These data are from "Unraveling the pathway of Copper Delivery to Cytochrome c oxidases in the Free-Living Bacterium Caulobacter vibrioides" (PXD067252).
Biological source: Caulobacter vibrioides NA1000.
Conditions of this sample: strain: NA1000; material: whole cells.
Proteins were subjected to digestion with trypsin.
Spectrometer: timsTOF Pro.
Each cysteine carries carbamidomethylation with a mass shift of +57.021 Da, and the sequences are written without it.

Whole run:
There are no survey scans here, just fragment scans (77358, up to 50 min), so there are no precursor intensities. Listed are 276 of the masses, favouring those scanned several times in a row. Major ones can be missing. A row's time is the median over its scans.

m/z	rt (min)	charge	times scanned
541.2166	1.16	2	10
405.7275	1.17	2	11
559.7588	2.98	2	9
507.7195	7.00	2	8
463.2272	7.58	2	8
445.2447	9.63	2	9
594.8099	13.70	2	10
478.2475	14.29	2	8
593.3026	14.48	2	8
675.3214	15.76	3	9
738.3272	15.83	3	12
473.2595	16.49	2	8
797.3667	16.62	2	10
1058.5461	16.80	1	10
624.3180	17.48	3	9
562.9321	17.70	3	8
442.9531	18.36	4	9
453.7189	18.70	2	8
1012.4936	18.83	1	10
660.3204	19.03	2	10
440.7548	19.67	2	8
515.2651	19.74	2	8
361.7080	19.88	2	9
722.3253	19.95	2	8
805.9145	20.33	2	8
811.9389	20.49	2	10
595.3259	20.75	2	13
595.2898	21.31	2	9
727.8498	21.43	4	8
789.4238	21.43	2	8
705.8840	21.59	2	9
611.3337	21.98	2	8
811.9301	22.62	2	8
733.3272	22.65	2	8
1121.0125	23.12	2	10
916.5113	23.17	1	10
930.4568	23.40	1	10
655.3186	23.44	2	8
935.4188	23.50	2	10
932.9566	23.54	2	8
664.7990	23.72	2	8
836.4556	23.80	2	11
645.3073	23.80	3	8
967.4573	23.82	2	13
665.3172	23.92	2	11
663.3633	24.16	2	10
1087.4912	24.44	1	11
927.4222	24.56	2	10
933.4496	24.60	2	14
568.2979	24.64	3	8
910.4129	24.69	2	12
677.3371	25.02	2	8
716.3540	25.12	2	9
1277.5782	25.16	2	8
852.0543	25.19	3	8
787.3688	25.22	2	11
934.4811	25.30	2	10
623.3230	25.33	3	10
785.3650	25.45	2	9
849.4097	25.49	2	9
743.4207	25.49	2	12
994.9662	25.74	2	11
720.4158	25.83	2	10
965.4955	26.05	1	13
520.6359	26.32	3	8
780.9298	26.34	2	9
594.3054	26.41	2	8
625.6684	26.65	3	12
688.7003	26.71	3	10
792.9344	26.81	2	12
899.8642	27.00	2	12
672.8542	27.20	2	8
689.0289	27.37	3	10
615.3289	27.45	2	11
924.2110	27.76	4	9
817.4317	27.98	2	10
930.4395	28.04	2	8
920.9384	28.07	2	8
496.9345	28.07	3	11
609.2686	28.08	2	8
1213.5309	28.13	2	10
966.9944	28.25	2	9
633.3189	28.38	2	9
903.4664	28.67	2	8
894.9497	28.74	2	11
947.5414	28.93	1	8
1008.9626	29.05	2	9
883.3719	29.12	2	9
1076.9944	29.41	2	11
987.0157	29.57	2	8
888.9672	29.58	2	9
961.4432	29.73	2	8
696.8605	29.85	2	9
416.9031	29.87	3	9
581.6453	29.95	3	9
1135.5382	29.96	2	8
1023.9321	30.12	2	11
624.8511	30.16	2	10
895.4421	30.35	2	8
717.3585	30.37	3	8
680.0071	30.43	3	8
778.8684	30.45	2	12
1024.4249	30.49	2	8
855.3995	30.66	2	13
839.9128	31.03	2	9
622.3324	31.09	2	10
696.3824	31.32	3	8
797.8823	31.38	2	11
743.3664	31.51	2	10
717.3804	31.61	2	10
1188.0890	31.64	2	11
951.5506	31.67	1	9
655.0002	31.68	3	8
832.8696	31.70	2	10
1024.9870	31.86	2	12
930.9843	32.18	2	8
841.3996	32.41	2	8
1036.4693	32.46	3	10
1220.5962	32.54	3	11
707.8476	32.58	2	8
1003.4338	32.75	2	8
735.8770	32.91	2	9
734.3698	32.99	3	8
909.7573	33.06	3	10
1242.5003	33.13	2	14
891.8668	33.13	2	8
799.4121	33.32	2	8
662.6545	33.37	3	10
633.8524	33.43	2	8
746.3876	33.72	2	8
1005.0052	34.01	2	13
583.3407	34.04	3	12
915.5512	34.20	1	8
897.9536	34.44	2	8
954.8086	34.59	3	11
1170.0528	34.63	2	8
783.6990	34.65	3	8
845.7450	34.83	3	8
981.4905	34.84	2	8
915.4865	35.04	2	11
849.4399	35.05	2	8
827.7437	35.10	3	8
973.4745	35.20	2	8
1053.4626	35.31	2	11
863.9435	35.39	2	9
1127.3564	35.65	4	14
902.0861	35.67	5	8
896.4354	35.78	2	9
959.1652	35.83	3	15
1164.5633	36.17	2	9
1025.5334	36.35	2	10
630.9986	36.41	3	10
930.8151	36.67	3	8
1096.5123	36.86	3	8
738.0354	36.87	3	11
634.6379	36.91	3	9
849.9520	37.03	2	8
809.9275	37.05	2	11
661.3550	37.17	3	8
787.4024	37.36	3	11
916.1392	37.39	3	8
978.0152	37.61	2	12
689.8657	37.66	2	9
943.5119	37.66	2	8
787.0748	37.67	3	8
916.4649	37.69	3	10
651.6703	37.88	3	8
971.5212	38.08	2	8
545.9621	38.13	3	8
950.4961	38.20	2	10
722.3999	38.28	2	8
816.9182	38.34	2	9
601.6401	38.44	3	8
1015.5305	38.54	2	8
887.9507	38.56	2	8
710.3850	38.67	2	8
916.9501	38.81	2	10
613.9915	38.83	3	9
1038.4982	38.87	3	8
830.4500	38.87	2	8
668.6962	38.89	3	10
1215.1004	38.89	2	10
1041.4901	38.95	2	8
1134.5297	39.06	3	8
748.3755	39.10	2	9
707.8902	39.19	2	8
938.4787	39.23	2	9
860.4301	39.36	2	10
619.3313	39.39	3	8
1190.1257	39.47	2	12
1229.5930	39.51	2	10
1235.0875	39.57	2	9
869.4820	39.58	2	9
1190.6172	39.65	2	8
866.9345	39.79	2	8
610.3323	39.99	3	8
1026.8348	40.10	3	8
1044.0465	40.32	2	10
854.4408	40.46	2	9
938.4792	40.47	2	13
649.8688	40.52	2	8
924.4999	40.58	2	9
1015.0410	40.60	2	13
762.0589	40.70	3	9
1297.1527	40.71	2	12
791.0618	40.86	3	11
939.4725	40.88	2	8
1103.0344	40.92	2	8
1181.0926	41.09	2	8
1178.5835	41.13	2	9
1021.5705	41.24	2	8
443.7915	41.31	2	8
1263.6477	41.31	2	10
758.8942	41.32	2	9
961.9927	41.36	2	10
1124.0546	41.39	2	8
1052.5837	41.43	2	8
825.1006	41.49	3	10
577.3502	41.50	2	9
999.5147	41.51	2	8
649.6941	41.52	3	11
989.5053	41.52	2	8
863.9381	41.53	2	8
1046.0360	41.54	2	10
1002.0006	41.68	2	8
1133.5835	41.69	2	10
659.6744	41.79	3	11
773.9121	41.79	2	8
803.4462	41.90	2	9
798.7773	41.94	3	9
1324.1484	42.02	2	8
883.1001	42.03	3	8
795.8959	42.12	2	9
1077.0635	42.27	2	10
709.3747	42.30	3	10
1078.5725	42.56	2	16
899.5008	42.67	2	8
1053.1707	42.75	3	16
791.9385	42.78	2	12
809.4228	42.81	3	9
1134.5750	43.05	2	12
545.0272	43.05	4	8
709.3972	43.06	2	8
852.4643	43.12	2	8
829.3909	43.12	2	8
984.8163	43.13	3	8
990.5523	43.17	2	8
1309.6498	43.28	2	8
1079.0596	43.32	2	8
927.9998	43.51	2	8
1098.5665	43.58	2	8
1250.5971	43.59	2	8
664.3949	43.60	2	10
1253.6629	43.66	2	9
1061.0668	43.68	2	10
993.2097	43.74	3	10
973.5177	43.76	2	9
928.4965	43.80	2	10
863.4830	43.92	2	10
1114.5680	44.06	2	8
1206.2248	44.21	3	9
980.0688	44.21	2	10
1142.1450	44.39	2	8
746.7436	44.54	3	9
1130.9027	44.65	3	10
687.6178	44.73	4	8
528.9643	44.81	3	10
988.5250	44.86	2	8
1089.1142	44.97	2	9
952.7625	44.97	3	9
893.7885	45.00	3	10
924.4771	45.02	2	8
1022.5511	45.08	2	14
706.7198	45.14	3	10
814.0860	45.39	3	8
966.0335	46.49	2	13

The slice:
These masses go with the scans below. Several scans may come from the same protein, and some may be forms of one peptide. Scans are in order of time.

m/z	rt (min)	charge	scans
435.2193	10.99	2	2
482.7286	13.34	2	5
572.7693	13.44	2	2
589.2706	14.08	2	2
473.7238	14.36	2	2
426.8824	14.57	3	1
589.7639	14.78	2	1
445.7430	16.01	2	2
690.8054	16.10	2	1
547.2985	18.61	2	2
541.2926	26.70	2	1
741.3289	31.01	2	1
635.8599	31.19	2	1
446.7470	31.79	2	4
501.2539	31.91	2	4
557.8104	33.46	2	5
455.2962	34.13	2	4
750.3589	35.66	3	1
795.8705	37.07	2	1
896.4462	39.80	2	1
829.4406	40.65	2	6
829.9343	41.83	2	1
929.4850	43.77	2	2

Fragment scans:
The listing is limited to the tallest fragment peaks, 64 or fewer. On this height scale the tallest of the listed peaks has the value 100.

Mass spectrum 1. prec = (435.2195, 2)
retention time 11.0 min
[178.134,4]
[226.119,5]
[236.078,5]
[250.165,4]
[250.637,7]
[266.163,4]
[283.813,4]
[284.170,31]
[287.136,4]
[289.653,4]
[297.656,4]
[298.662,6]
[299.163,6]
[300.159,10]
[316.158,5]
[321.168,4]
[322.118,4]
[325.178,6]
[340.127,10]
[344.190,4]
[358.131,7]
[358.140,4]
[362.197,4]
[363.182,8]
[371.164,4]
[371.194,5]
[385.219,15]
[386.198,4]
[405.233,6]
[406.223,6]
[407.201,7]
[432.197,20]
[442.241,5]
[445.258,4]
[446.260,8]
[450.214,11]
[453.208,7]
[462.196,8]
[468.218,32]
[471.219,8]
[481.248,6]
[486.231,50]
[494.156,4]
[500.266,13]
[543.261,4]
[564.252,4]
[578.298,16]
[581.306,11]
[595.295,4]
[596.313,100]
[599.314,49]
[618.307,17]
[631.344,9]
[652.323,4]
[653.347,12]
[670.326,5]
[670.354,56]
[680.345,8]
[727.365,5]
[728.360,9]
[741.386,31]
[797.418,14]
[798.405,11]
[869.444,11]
Interpretation: AAMPGGHTK [firm, 98%]
Protein: RNA-binding protein ProXp-ala (CCNA_00110, A0A0H3C2S2)
Ions assigned:
- 596.313: y6
- 578.298: y6-H2O
- 385.219: y3
- 798.405: y8
- 450.214: internal PGGHT
- 481.248: y5-H2O
- 298.662: y6^2
- 442.241: y4
- 727.365: y7
- 289.653: y6-H2O^2

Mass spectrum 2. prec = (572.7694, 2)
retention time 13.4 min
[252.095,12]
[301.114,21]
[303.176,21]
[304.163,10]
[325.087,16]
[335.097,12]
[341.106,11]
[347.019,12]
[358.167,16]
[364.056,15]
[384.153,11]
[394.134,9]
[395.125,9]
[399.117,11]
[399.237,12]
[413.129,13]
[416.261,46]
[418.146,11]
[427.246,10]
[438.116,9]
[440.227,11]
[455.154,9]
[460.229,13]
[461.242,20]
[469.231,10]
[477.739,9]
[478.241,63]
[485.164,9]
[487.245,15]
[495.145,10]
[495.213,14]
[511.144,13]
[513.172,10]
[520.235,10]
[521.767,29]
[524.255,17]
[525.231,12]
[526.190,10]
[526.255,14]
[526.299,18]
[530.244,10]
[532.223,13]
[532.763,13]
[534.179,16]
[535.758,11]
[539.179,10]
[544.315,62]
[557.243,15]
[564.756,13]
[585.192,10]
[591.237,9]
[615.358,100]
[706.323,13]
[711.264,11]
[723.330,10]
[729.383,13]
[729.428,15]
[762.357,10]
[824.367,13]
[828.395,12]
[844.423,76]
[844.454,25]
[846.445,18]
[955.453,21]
Interpretation: GDQNN(+0.98)AQLQR [tentative, 60%]; else GDQN(+0.98)NAQLQR [tentative, 40%]
The fragments leave the site open.
Protein: Threonine--tRNA ligase (thrS, B8GZS7)
Ions assigned (first sequence):
- 615.358: y5
- 844.423: y7
- 544.315: y4
- 416.261: y3
- 955.453: y8-NH3
- 301.114: b3
- 303.176: y2
- 399.237: y3-NH3
- 711.264: b7-H2O

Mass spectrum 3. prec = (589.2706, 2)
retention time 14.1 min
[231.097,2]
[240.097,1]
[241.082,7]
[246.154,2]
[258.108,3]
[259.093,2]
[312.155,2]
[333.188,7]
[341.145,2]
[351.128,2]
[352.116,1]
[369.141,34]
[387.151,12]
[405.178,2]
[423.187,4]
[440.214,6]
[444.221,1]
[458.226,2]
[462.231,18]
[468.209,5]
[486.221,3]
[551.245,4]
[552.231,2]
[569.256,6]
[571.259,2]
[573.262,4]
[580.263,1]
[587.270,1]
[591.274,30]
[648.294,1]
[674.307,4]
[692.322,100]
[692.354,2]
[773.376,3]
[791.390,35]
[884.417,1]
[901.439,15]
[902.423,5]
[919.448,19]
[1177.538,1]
Interpretation: EEQVTEESAR [firm, 99%]
Protein: Threonine--tRNA ligase (thrS, B8GZS7)
Ions assigned:
- 692.322: y6
- 791.390: y7
- 369.141: b3-H2O
- 591.274: y5
- 919.448: y8
- 462.231: y4
- 901.439: y8-H2O
- 387.151: b3
- 333.188: y3
- 241.082: b2-H2O
- 569.256: b5-H2O
- 902.423: y8-NH3
- 468.209: b4-H2O
- 674.307: y6-H2O
- 573.262: y5-H2O
- 773.376: y7-H2O
- 486.221: b4
- 258.108: internal EQ
- 231.097: a2
- 259.093: b2
- 458.226: a4
- 246.154: y2
- 1177.538: precursor
- 580.263: precursor-H2O^2
- 587.270: b5
- 444.221: y4-H2O
- 240.097: internal EQ-H2O

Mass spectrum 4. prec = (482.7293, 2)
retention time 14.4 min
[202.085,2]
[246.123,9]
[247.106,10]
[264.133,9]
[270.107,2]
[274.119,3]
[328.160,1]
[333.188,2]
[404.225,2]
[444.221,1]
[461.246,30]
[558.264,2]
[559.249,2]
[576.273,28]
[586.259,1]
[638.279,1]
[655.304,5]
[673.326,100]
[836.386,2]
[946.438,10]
Interpretation: QYPDGATGR [firm, 99%]
Protein: Threonine--tRNA ligase (thrS, B8GZS7)
Ions assigned:
- 673.326: y7
- 461.246: y5
- 576.273: y6
- 264.133: a2
- 274.119: b2-H2O
- 404.225: y4
- 558.264: y6-H2O
- 333.188: y3
- 270.107: internal PDG
- 559.249: y6-NH3
- 836.386: y8
- 444.221: y5-NH3
- 328.160: y7-H2O^2

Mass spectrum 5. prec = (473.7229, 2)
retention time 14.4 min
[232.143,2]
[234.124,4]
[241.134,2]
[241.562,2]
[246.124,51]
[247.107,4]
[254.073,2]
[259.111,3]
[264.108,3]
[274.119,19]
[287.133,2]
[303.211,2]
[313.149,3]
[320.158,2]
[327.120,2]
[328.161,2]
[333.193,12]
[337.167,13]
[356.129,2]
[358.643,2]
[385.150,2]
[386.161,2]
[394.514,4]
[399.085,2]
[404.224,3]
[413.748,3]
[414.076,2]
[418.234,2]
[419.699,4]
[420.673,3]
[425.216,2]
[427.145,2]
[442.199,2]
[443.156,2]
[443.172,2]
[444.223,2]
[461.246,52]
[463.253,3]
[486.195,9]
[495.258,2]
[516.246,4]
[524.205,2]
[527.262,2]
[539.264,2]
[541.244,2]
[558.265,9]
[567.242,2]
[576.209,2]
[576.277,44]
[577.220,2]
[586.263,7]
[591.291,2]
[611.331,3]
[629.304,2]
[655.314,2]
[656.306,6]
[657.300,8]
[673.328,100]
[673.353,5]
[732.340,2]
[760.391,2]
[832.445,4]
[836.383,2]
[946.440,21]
Interpretation: no reliable match

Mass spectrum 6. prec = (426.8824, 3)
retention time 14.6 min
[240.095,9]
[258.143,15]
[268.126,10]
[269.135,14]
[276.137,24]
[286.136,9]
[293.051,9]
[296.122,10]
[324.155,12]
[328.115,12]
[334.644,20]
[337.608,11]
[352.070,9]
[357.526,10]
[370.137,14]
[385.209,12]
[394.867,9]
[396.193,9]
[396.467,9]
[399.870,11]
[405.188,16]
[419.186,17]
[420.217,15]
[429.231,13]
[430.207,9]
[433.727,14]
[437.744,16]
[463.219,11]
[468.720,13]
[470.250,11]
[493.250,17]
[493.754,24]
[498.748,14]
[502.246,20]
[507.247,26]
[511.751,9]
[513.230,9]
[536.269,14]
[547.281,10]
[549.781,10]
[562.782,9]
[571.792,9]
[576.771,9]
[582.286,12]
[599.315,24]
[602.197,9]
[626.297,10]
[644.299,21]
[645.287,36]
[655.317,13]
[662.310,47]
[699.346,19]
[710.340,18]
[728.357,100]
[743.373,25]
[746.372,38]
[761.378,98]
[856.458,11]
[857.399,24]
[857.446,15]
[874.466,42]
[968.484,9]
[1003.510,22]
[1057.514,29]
Interpretation: M(+15.99)KEIVDRDEK [firm, 99%]
Protein: Threonine--tRNA ligase (thrS, B8GZS7)
Ions assigned:
- 761.378: y6
- 662.310: y5
- 874.466: y7
- 645.287: y5-NH3
- 743.373: y6-H2O
- 276.137: b2
- 599.315: b5-H2O
- 1003.510: y8
- 644.299: y5-H2O
- 502.246: b8^2
- 493.250: b8-H2O^2
- 405.188: b3
- 258.143: y2-H2O
- 857.446: y7-NH3
- 856.458: y7-H2O
- 547.281: y4

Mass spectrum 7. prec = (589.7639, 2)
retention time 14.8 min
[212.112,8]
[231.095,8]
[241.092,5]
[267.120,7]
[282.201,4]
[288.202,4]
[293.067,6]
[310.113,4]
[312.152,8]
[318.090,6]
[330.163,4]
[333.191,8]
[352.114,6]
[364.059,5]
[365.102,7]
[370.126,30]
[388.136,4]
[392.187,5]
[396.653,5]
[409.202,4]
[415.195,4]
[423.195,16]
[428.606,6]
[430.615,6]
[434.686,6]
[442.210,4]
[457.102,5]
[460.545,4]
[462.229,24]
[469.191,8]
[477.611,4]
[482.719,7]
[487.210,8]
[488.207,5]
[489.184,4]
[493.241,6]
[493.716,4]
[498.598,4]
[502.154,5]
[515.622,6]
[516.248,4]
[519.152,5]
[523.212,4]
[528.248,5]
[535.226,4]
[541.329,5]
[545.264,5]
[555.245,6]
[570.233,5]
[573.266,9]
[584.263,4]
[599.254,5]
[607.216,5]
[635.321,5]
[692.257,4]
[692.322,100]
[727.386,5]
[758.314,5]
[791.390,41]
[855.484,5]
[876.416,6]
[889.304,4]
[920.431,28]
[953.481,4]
Compared with scan 3, the neutral mass is about 0.99 Da heavier. Shared peaks include scan 3's y3, y4, y6 and y7. Moved by the same mass: scan 3's b3 to 388.136, b4 to 487.210, y8 to 920.431.
Interpretation: EEQ(+0.98)VTEESAR [firm, 99%]
Protein: Threonine--tRNA ligase (thrS, B8GZS7)
Ions assigned:
- 692.322: y6
- 791.390: y7
- 370.126: b3-H2O
- 920.431: y8
- 462.229: y4
- 573.266: y5-H2O
- 487.210: b4
- 333.191: y3
- 469.191: b4-H2O
- 231.095: a2
- 570.233: b5-H2O
- 388.136: b3

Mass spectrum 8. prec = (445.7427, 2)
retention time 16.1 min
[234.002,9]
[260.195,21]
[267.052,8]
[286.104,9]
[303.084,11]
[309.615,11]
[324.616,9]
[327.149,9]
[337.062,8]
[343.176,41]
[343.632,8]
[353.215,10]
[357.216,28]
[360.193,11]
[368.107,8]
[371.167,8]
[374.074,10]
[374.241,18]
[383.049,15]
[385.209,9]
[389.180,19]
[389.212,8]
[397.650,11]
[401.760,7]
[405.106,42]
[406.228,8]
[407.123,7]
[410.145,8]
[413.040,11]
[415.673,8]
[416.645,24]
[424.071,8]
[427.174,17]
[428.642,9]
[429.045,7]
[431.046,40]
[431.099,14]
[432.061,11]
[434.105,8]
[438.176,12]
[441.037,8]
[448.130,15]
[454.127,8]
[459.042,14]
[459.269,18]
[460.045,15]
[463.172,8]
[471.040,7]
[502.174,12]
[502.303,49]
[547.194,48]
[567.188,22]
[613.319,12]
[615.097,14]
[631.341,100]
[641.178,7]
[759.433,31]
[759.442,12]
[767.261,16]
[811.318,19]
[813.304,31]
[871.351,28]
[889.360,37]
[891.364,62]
Interpretation: MKEIVDR [good, 95%]
Protein: Threonine--tRNA ligase (thrS, B8GZS7)
Ions assigned:
- 631.341: y5
- 502.303: y4
- 759.433: y6
- 389.180: b3
- 613.319: y5-H2O
- 389.212: y3

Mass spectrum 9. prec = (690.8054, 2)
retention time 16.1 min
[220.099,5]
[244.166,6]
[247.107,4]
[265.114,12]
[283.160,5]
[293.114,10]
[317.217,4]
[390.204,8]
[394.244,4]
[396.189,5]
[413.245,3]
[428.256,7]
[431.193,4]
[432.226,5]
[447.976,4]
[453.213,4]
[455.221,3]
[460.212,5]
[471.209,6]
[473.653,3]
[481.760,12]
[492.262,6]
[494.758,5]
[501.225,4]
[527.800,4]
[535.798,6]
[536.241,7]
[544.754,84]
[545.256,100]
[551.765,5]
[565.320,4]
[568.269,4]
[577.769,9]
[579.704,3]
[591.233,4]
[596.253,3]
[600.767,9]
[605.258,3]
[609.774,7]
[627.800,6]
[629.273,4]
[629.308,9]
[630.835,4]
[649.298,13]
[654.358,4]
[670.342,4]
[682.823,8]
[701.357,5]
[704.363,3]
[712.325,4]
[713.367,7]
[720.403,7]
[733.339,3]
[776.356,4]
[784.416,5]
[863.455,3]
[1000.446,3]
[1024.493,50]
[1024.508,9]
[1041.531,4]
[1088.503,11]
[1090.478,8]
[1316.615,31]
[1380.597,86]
Interpretation: YEPSGAM(+15.99)HGIM(+15.99)R [good, 90%]
Protein: Threonine--tRNA ligase (thrS, B8GZS7)
Ions assigned:
- 545.256: y10^2 M+1
- 544.754: y10^2
- 1088.503: y10
- 293.114: b2
- 1024.508: y10-CH4SO
- 600.767: y11-NH3^2
- 536.241: y10-NH3^2
- 492.262: y4
- 776.356: y6
- 565.320: y5-CH4SO
- 605.258: b6

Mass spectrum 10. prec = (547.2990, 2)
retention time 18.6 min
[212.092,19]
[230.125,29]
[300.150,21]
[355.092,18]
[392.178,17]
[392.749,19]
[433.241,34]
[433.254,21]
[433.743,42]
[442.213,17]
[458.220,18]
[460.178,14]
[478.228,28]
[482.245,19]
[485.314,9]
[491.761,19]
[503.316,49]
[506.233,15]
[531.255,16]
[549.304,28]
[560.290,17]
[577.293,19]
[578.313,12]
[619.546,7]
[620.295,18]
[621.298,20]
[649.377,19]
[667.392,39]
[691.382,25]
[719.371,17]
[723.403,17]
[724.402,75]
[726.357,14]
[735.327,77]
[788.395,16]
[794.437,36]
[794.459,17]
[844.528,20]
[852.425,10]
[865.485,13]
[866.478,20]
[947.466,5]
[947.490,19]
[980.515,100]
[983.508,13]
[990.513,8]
Interpretation: LDAAGYKEVK [firm, 99%]
Protein: Threonine--tRNA ligase (thrS, B8GZS7)
Ions assigned:
- 980.515: y9
- 503.316: y4
- 794.437: y7
- 433.241: y8^2
- 478.228: internal GYKE
- 300.150: b3
- 947.490: b9
- 482.245: y9-NH3^2
- 723.403: y6
- 719.371: b7
- 865.485: y8
- 485.314: y4-H2O

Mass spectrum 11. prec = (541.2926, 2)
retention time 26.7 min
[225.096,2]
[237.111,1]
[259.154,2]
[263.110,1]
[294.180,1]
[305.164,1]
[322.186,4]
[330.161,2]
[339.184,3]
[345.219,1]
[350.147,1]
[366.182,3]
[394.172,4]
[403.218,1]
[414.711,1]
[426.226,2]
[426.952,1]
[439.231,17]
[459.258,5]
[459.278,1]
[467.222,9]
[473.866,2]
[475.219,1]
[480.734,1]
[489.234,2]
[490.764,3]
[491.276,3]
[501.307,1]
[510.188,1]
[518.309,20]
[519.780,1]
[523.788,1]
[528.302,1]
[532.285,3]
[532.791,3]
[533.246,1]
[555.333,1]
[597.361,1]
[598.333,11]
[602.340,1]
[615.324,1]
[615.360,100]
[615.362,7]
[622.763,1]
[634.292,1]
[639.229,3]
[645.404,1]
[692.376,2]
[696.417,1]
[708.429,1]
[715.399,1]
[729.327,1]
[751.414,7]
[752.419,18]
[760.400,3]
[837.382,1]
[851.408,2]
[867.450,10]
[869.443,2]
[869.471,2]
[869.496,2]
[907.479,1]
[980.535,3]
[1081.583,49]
Interpretation: TLDHPPVFR [firm, 99%]
Protein: RNA-binding protein ProXp-ala (CCNA_00110, A0A0H3C2S2)
Ions assigned:
- 1081.583: precursor
- 518.309: y4
- 752.419: y6
- 439.231: a4
- 598.333: y5-NH3
- 867.450: y7
- 467.222: b4
- 615.362: y5
- 322.186: y2
- 760.400: b7
- 980.535: y8
- 490.764: y8^2
- 532.791: precursor-H2O^2 M+1
- 532.285: precursor-H2O^2
- 330.161: b3
- 294.180: internal PPV
- 350.147: internal DHP
- 305.164: y2-NH3
- 907.479: b8

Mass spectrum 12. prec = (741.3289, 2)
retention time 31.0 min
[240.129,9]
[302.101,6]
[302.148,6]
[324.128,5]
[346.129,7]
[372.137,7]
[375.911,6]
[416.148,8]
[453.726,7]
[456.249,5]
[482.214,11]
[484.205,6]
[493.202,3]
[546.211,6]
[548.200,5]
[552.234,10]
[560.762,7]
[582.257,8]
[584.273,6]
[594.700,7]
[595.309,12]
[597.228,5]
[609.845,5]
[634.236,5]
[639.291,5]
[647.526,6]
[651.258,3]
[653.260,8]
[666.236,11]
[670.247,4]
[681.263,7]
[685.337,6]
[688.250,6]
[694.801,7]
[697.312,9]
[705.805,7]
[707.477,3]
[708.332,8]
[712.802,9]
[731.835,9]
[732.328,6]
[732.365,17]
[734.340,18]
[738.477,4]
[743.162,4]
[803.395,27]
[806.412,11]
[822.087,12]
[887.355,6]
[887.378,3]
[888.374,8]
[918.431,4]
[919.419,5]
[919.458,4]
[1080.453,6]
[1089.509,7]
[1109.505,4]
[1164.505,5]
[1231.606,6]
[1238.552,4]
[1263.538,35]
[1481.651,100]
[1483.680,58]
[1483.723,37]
Interpretation: AFTQ(+0.98)DDAHIFCR [firm, 98%]
Protein: Threonine--tRNA ligase (thrS, B8GZS7)
Ions assigned:
- 1481.651: precursor
- 1263.538: y10
- 803.395: y6
- 732.365: y5
- 595.309: y4
- 482.214: y3
- 705.805: y11^2
- 546.211: b5-H2O
- 302.148: b3-H2O
- 732.328: precursor-H2O^2
- 887.355: b8
- 324.128: internal DAH
- 918.431: y7

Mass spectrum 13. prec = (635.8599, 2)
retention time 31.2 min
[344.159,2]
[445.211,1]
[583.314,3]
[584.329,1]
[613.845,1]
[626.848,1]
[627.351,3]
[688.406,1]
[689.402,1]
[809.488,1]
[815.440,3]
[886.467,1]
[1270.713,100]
Interpretation: RLTPDLLTGER [tentative, 60%]
Protein: Threonine--tRNA ligase (thrS, B8GZS7), if the peptide is right
Ions assigned:
- 1270.713: precursor
- 583.314: b5
- 627.351: precursor-NH3^2
- 344.159: y3-NH3
- 445.211: y4-NH3
- 626.848: precursor-H2O^2
- 688.406: y6
- 809.488: b7

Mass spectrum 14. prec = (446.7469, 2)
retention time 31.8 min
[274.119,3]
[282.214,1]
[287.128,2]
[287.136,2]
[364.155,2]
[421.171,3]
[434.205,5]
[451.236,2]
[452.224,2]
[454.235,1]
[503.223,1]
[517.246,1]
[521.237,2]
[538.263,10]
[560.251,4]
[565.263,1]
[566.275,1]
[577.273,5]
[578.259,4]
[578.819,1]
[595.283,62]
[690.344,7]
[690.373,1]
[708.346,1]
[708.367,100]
Interpretation: AILGSFER [firm, 99%]
Protein: Threonine--tRNA ligase (thrS, B8GZS7)
Ions assigned:
- 708.367: y6
- 595.283: y5
- 538.263: y4
- 690.344: y6-H2O
- 577.273: y5-H2O
- 434.205: y3-NH3
- 578.259: y5-NH3
- 421.171: internal GSFE
- 287.136: y2-NH3
- 521.237: y4-NH3
- 451.236: y3

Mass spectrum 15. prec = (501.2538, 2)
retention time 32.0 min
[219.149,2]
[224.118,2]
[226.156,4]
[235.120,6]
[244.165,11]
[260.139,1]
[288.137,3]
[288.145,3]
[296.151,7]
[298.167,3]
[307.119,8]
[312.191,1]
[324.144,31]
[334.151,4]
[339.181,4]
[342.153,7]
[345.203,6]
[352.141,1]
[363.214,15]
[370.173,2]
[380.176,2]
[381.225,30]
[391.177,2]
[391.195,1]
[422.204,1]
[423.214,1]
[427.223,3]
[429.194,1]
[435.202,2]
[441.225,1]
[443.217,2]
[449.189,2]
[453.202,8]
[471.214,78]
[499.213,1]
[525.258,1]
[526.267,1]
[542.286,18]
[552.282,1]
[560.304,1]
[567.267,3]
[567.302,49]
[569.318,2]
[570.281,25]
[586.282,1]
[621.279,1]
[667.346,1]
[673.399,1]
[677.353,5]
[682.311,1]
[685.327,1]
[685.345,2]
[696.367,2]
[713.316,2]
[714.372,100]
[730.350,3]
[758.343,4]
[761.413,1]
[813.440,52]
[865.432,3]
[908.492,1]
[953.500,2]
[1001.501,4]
Interpretation: GMVFWHPK [firm, 99%]
Protein: Threonine--tRNA ligase (thrS, B8GZS7)
Ions assigned:
- 714.372: y5
- 471.214: internal FWH
- 813.440: y6
- 567.302: y4
- 324.144: internal WH
- 381.225: y3
- 570.281: internal VFWH
- 363.214: y3-H2O
- 244.165: y2
- 296.151: internal WH-CO
- 235.120: internal HP
- 758.343: b6
- 1001.501: precursor
- 226.156: y2-H2O
- 730.350: a6
- 288.137: b3
- 435.202: b4
- 621.279: b5
- 260.139: a3

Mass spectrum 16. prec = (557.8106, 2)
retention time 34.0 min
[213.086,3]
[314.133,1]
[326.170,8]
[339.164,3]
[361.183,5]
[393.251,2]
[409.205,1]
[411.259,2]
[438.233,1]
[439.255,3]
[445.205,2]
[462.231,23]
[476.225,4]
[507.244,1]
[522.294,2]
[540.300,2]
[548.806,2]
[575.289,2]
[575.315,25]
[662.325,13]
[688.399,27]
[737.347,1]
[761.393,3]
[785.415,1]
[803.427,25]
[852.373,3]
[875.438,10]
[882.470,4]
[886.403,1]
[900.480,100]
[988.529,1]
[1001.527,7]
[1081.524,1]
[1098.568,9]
Interpretation: LTPDLLTGER [firm, 99%]
Protein: Threonine--tRNA ligase (thrS, B8GZS7)
Ions assigned:
- 900.480: y8
- 688.399: y6
- 575.315: y5
- 803.427: y7
- 462.231: y4
- 326.170: internal PDL
- 1001.527: y9
- 361.183: y3
- 882.470: y8-H2O
- 213.086: internal PD
- 439.255: internal PDLL
- 445.205: y4-NH3
- 540.300: b5
- 522.294: b5-H2O
- 548.806: precursor-H2O^2
- 314.133: internal TPD
- 785.415: y7-H2O
- 409.205: b4-H2O
Probably mixed in: QINVSVWDR (2+), giving y3 476.225, y5 662.325, y6 761.393, y7 875.438

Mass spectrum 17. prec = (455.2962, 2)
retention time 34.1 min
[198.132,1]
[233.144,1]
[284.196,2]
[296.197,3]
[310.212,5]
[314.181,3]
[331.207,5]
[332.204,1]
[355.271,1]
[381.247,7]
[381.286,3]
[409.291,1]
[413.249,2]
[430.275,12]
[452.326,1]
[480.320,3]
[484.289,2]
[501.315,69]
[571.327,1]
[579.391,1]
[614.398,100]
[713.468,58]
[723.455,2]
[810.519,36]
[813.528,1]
Interpretation: VPVIAVVGR [firm, 99%]
Protein: Threonine--tRNA ligase (thrS, B8GZS7)
Ions assigned:
- 614.398: y6
- 501.315: y5
- 713.468: y7
- 810.519: y8
- 430.275: y4
- 381.247: internal PVIA
- 310.212: internal PVI
- 331.207: y3
- 480.320: b5
- 296.197: b3
- 314.181: y3-NH3
- 284.196: internal VIA
- 413.249: y4-NH3
- 484.289: y5-NH3
- 579.391: b6
- 452.326: a5

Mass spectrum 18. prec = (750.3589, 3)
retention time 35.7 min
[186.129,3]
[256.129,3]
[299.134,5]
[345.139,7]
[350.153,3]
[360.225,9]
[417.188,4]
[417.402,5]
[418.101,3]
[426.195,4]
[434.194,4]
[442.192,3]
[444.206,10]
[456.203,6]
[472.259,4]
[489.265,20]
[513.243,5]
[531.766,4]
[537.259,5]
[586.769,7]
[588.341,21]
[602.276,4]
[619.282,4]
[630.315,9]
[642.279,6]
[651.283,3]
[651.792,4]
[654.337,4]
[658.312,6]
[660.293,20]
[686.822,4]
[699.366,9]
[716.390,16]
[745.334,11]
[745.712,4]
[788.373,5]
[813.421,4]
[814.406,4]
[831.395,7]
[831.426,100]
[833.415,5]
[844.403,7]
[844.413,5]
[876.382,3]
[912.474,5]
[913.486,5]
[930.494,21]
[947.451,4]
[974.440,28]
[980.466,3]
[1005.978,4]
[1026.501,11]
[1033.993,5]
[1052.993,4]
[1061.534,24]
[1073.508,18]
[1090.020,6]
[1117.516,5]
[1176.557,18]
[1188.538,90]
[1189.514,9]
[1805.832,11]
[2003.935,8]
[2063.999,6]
Interpretation: ADGTVSKEDAVDMVDQVEGGVK [firm, 99%]
Protein: TonB-dependent receptor SucA (CCNA_01194, A0A0H3C7C3)
Ions assigned:
- 831.426: y8
- 1188.538: b12
- 974.440: b10
- 1061.534: y10
- 930.494: y9
- 588.341: y6
- 489.265: y5
- 660.293: b13^2
- 1073.508: b11
- 1176.557: y11
- 716.390: y7
- 1805.832: y17
- 444.206: b5
- 699.366: y7-NH3
- 360.225: y4
- 345.139: b4
- 912.474: y9-H2O
- 788.373: b8
- 537.259: b11^2
- 426.195: b5-H2O
- 814.406: y8-NH3
- 813.421: y8-H2O
- 651.792: b13-NH3^2
- 651.283: b13-H2O^2

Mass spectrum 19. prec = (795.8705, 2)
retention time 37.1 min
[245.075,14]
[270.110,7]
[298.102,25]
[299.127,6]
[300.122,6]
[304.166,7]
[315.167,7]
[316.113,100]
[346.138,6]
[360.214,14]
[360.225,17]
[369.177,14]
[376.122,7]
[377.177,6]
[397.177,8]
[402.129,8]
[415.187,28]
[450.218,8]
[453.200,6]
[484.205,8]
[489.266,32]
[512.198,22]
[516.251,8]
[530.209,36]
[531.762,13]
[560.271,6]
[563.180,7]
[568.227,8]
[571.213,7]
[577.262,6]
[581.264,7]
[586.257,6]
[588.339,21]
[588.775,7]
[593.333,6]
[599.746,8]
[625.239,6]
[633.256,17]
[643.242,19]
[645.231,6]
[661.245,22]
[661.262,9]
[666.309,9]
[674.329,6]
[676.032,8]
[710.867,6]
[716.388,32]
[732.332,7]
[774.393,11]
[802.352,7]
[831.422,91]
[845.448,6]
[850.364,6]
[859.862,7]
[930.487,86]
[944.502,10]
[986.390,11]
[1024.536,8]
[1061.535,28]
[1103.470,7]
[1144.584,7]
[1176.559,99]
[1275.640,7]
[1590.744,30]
Against scan 18, this peptide measures about 658.33 Da lighter. Shared peaks include that scan's y4, y5, y6, y7, y8, y9, y10 and y11. Shifted by that mass: that scan's b10 to 316.113 (b3 here), b11 to 415.187 (b4 here), b12 to 530.209 (b5 here).
Interpretation: EDAVDMVDQVEGGVK [firm, 99%]
Protein: TonB-dependent receptor SucA (CCNA_01194, A0A0H3C7C3)
Ions assigned:
- 316.113: b3
- 1176.559: y11
- 831.422: y8
- 930.487: y9
- 530.209: b5
- 489.266: y5
- 716.388: y7
- 1061.535: y10
- 415.187: b4
- 298.102: b3-H2O
- 661.245: b6
- 512.198: b5-H2O
- 588.339: y6
- 643.242: b6-H2O
- 360.225: y4
- 633.256: a6
- 245.075: b2
- 986.390: b9-NH3
- 397.177: b4-H2O
- 588.775: y11^2
- 1275.640: y12

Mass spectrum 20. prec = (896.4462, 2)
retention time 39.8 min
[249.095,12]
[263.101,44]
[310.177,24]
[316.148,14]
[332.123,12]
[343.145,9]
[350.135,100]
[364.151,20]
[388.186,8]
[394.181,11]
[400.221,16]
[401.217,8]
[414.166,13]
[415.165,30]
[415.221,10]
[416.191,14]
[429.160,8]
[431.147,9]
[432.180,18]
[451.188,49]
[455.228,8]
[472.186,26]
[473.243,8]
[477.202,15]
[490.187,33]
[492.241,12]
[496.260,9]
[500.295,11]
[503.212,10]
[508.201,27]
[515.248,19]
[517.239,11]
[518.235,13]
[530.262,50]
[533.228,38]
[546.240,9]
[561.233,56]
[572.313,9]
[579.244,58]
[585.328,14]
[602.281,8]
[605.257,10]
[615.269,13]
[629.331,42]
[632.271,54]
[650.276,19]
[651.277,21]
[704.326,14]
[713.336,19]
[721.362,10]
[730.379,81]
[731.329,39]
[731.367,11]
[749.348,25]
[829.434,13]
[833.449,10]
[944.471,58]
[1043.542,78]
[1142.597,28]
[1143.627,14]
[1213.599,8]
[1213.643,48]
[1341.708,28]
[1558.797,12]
Interpretation: SFDTGAAVVDVTVGYYK [firm, 99%]
Protein: TonB-dependent receptor SucA (CCNA_01194, A0A0H3C7C3)
Ions assigned:
- 350.135: b3
- 730.379: y6
- 1043.542: y9
- 944.471: y8
- 579.244: b6
- 561.233: b6-H2O
- 632.271: b7-H2O
- 530.262: y4
- 451.188: b4
- 1213.643: y11
- 263.101: internal FD
- 629.331: y5
- 731.329: b8-H2O
- 490.187: b5-H2O
- 1142.597: y10
- 1341.708: y13
- 508.201: b5
- 749.348: b8
- 310.177: y2
- 364.151: internal FDT
- 650.276: b7
- 829.434: y7
- 332.123: b3-H2O
- 415.221: internal VDVT
- 455.228: y3-H2O
- 473.243: y3

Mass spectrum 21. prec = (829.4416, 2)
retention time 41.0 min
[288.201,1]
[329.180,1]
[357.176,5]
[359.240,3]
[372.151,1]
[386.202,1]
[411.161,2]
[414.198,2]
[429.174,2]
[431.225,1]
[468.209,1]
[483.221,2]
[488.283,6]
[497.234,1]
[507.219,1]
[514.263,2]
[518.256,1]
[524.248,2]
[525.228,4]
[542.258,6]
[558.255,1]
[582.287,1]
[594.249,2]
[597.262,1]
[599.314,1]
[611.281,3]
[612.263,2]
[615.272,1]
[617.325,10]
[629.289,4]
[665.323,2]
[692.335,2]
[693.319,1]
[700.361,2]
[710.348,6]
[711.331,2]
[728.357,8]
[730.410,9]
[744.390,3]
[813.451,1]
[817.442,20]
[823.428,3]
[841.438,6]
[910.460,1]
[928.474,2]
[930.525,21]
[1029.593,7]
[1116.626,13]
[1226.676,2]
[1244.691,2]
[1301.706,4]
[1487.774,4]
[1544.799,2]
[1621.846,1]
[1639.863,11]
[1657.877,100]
Interpretation: LGGEGQSVLSLEEALR [firm, 99%]
Protein: Threonine--tRNA ligase (thrS, B8GZS7)
Ions assigned:
- 1657.877: precursor
- 930.525: y8
- 817.442: y7
- 1116.626: y10
- 617.325: y5
- 730.410: y6
- 728.357: b8
- 1029.593: y9
- 710.348: b8-H2O
- 488.283: y4
- 841.438: b9
- 542.258: b6
- 357.176: b4
- 629.289: b7
- 1487.774: y14
- 1301.706: y12
- 525.228: b6-NH3
- 359.240: y3
- 744.390: y14^2
- 611.281: b7-H2O
- 823.428: b9-H2O
- 1544.799: y15
- 414.198: b5
- 524.248: b6-H2O
- 700.361: a8
- 1226.676: y11-H2O
- 612.263: b7-NH3
- 928.474: b10
- 514.263: a6
- 711.331: b8-NH3
- 1244.691: y11
- 329.180: a4
- 599.314: y5-H2O
- 910.460: b10-H2O
- 813.451: a9
- 288.201: y2
- 386.202: a5
- 372.151: internal GEGQ

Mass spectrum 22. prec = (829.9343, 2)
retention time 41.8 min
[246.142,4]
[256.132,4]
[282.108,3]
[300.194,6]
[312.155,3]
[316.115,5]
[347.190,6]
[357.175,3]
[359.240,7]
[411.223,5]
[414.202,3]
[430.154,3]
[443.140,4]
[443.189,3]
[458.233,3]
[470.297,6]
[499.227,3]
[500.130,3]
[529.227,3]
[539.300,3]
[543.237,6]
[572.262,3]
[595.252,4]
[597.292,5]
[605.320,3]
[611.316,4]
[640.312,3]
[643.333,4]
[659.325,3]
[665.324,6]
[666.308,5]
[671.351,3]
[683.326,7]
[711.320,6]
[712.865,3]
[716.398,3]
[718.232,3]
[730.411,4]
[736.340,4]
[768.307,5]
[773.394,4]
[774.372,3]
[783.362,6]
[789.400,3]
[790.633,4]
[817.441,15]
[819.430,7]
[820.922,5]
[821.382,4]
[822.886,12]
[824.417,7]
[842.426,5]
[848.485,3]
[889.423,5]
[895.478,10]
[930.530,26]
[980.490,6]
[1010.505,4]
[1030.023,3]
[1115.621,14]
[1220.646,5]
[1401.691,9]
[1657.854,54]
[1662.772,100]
Against scan 21, the neutral mass is about 0.99 Da heavier. Recurring here: scan 21's b4, b5, y3, y6, y7 and y8. Shifted by that mass: that scan's b6 to 543.237, b9 to 842.426.
Interpretation: LGGEGQ(+0.98)SVLSLEEALR [firm, 98%]
Protein: Threonine--tRNA ligase (thrS, B8GZS7)
Ions assigned:
- 930.530: y8
- 817.441: y7
- 359.240: y3
- 824.417: b9-H2O
- 543.237: b6
- 842.426: b9
- 820.922: precursor-H2O^2
- 730.411: y6
- 643.333: y12-NH3^2
- 773.394: y15^2
- 357.175: b4
- 414.202: b5

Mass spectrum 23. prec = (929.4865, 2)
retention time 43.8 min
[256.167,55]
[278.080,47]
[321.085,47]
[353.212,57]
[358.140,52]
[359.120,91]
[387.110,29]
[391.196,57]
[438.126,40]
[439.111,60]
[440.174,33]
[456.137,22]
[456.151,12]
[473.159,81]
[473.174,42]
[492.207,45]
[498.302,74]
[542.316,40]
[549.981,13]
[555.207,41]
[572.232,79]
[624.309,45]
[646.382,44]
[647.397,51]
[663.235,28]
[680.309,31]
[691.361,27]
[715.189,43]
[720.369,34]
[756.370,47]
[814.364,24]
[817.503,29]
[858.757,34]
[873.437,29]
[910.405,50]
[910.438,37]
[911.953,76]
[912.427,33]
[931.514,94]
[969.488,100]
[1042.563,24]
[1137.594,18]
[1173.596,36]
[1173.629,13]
Interpretation: NDQDVLELDAVVITASR [good, 90%]
Protein: TonB-dependent receptor SucA (CCNA_01194, A0A0H3C7C3)
Ions assigned:
- 931.514: y9
- 473.159: b4
- 572.232: b5
- 358.140: b3
- 910.405: b8-NH3
- 646.382: y6
- 555.207: b5-NH3
- 814.364: b7
- 456.137: b4-NH3
- 1173.629: y11

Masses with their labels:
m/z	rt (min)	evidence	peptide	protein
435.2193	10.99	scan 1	AAMPGGHTK	RNA-binding protein ProXp-ala (A0A0H3C2S2)
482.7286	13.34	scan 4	QYPDGATGR	thrS
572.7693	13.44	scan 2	GDQNN(+0.98)AQLQR (site uncertain)	thrS
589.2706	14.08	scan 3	EEQVTEESAR	thrS
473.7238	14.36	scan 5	unassigned	-
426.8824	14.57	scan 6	M(+15.99)KEIVDRDEK	thrS
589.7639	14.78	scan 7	EEQ(+0.98)VTEESAR	thrS
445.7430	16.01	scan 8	MKEIVDR	thrS
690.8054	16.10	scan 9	YEPSGAM(+15.99)HGIM(+15.99)R	thrS
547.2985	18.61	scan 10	LDAAGYKEVK	thrS
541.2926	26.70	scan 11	TLDHPPVFR	RNA-binding protein ProXp-ala (A0A0H3C2S2)
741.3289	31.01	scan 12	AFTQ(+0.98)DDAHIFCR	thrS
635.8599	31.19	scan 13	RLTPDLLTGER (uncertain)	thrS, if the peptide is right
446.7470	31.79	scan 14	AILGSFER	thrS
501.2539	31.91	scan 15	GMVFWHPK	thrS
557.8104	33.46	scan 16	LTPDLLTGER	thrS
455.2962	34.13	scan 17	VPVIAVVGR	thrS
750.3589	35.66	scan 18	ADGTVSKEDAVDMVDQVEGGVK	TonB-dependent receptor SucA (A0A0H3C7C3)
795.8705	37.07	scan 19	EDAVDMVDQVEGGVK	TonB-dependent receptor SucA (A0A0H3C7C3)
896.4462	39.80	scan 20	SFDTGAAVVDVTVGYYK	TonB-dependent receptor SucA (A0A0H3C7C3)
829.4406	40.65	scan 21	LGGEGQSVLSLEEALR	thrS
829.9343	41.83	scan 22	LGGEGQ(+0.98)SVLSLEEALR	thrS
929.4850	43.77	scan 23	NDQDVLELDAVVITASR	TonB-dependent receptor SucA (A0A0H3C7C3)

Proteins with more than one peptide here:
- Scans 1 and 11: 2 peptides of RNA-binding protein ProXp-ala (CCNA_00110, A0A0H3C2S2). These scans cover residues 20-28 and 37-45 of its 168 residues.
- Scans 2, 3, 4, 6, 7, 8, 9, 10, 12, 14, 15, 16, 17, 21 and 22: 13 peptides of Threonine--tRNA ligase (thrS, B8GZS7). These scans cover residues 13-21, 51-60, 129-138, 213-222, 267-274, 290-299, 370-381, 384-405, 519-526, 596-604 and 617-632 of its 655 residues. Scan 13 may belong here too.
- Scans 18, 19, 20 and 23: 4 peptides of TonB-dependent receptor SucA (CCNA_01194, A0A0H3C7C3). These scans cover residues 31-47, 421-437 and 610-631 of its 817 residues.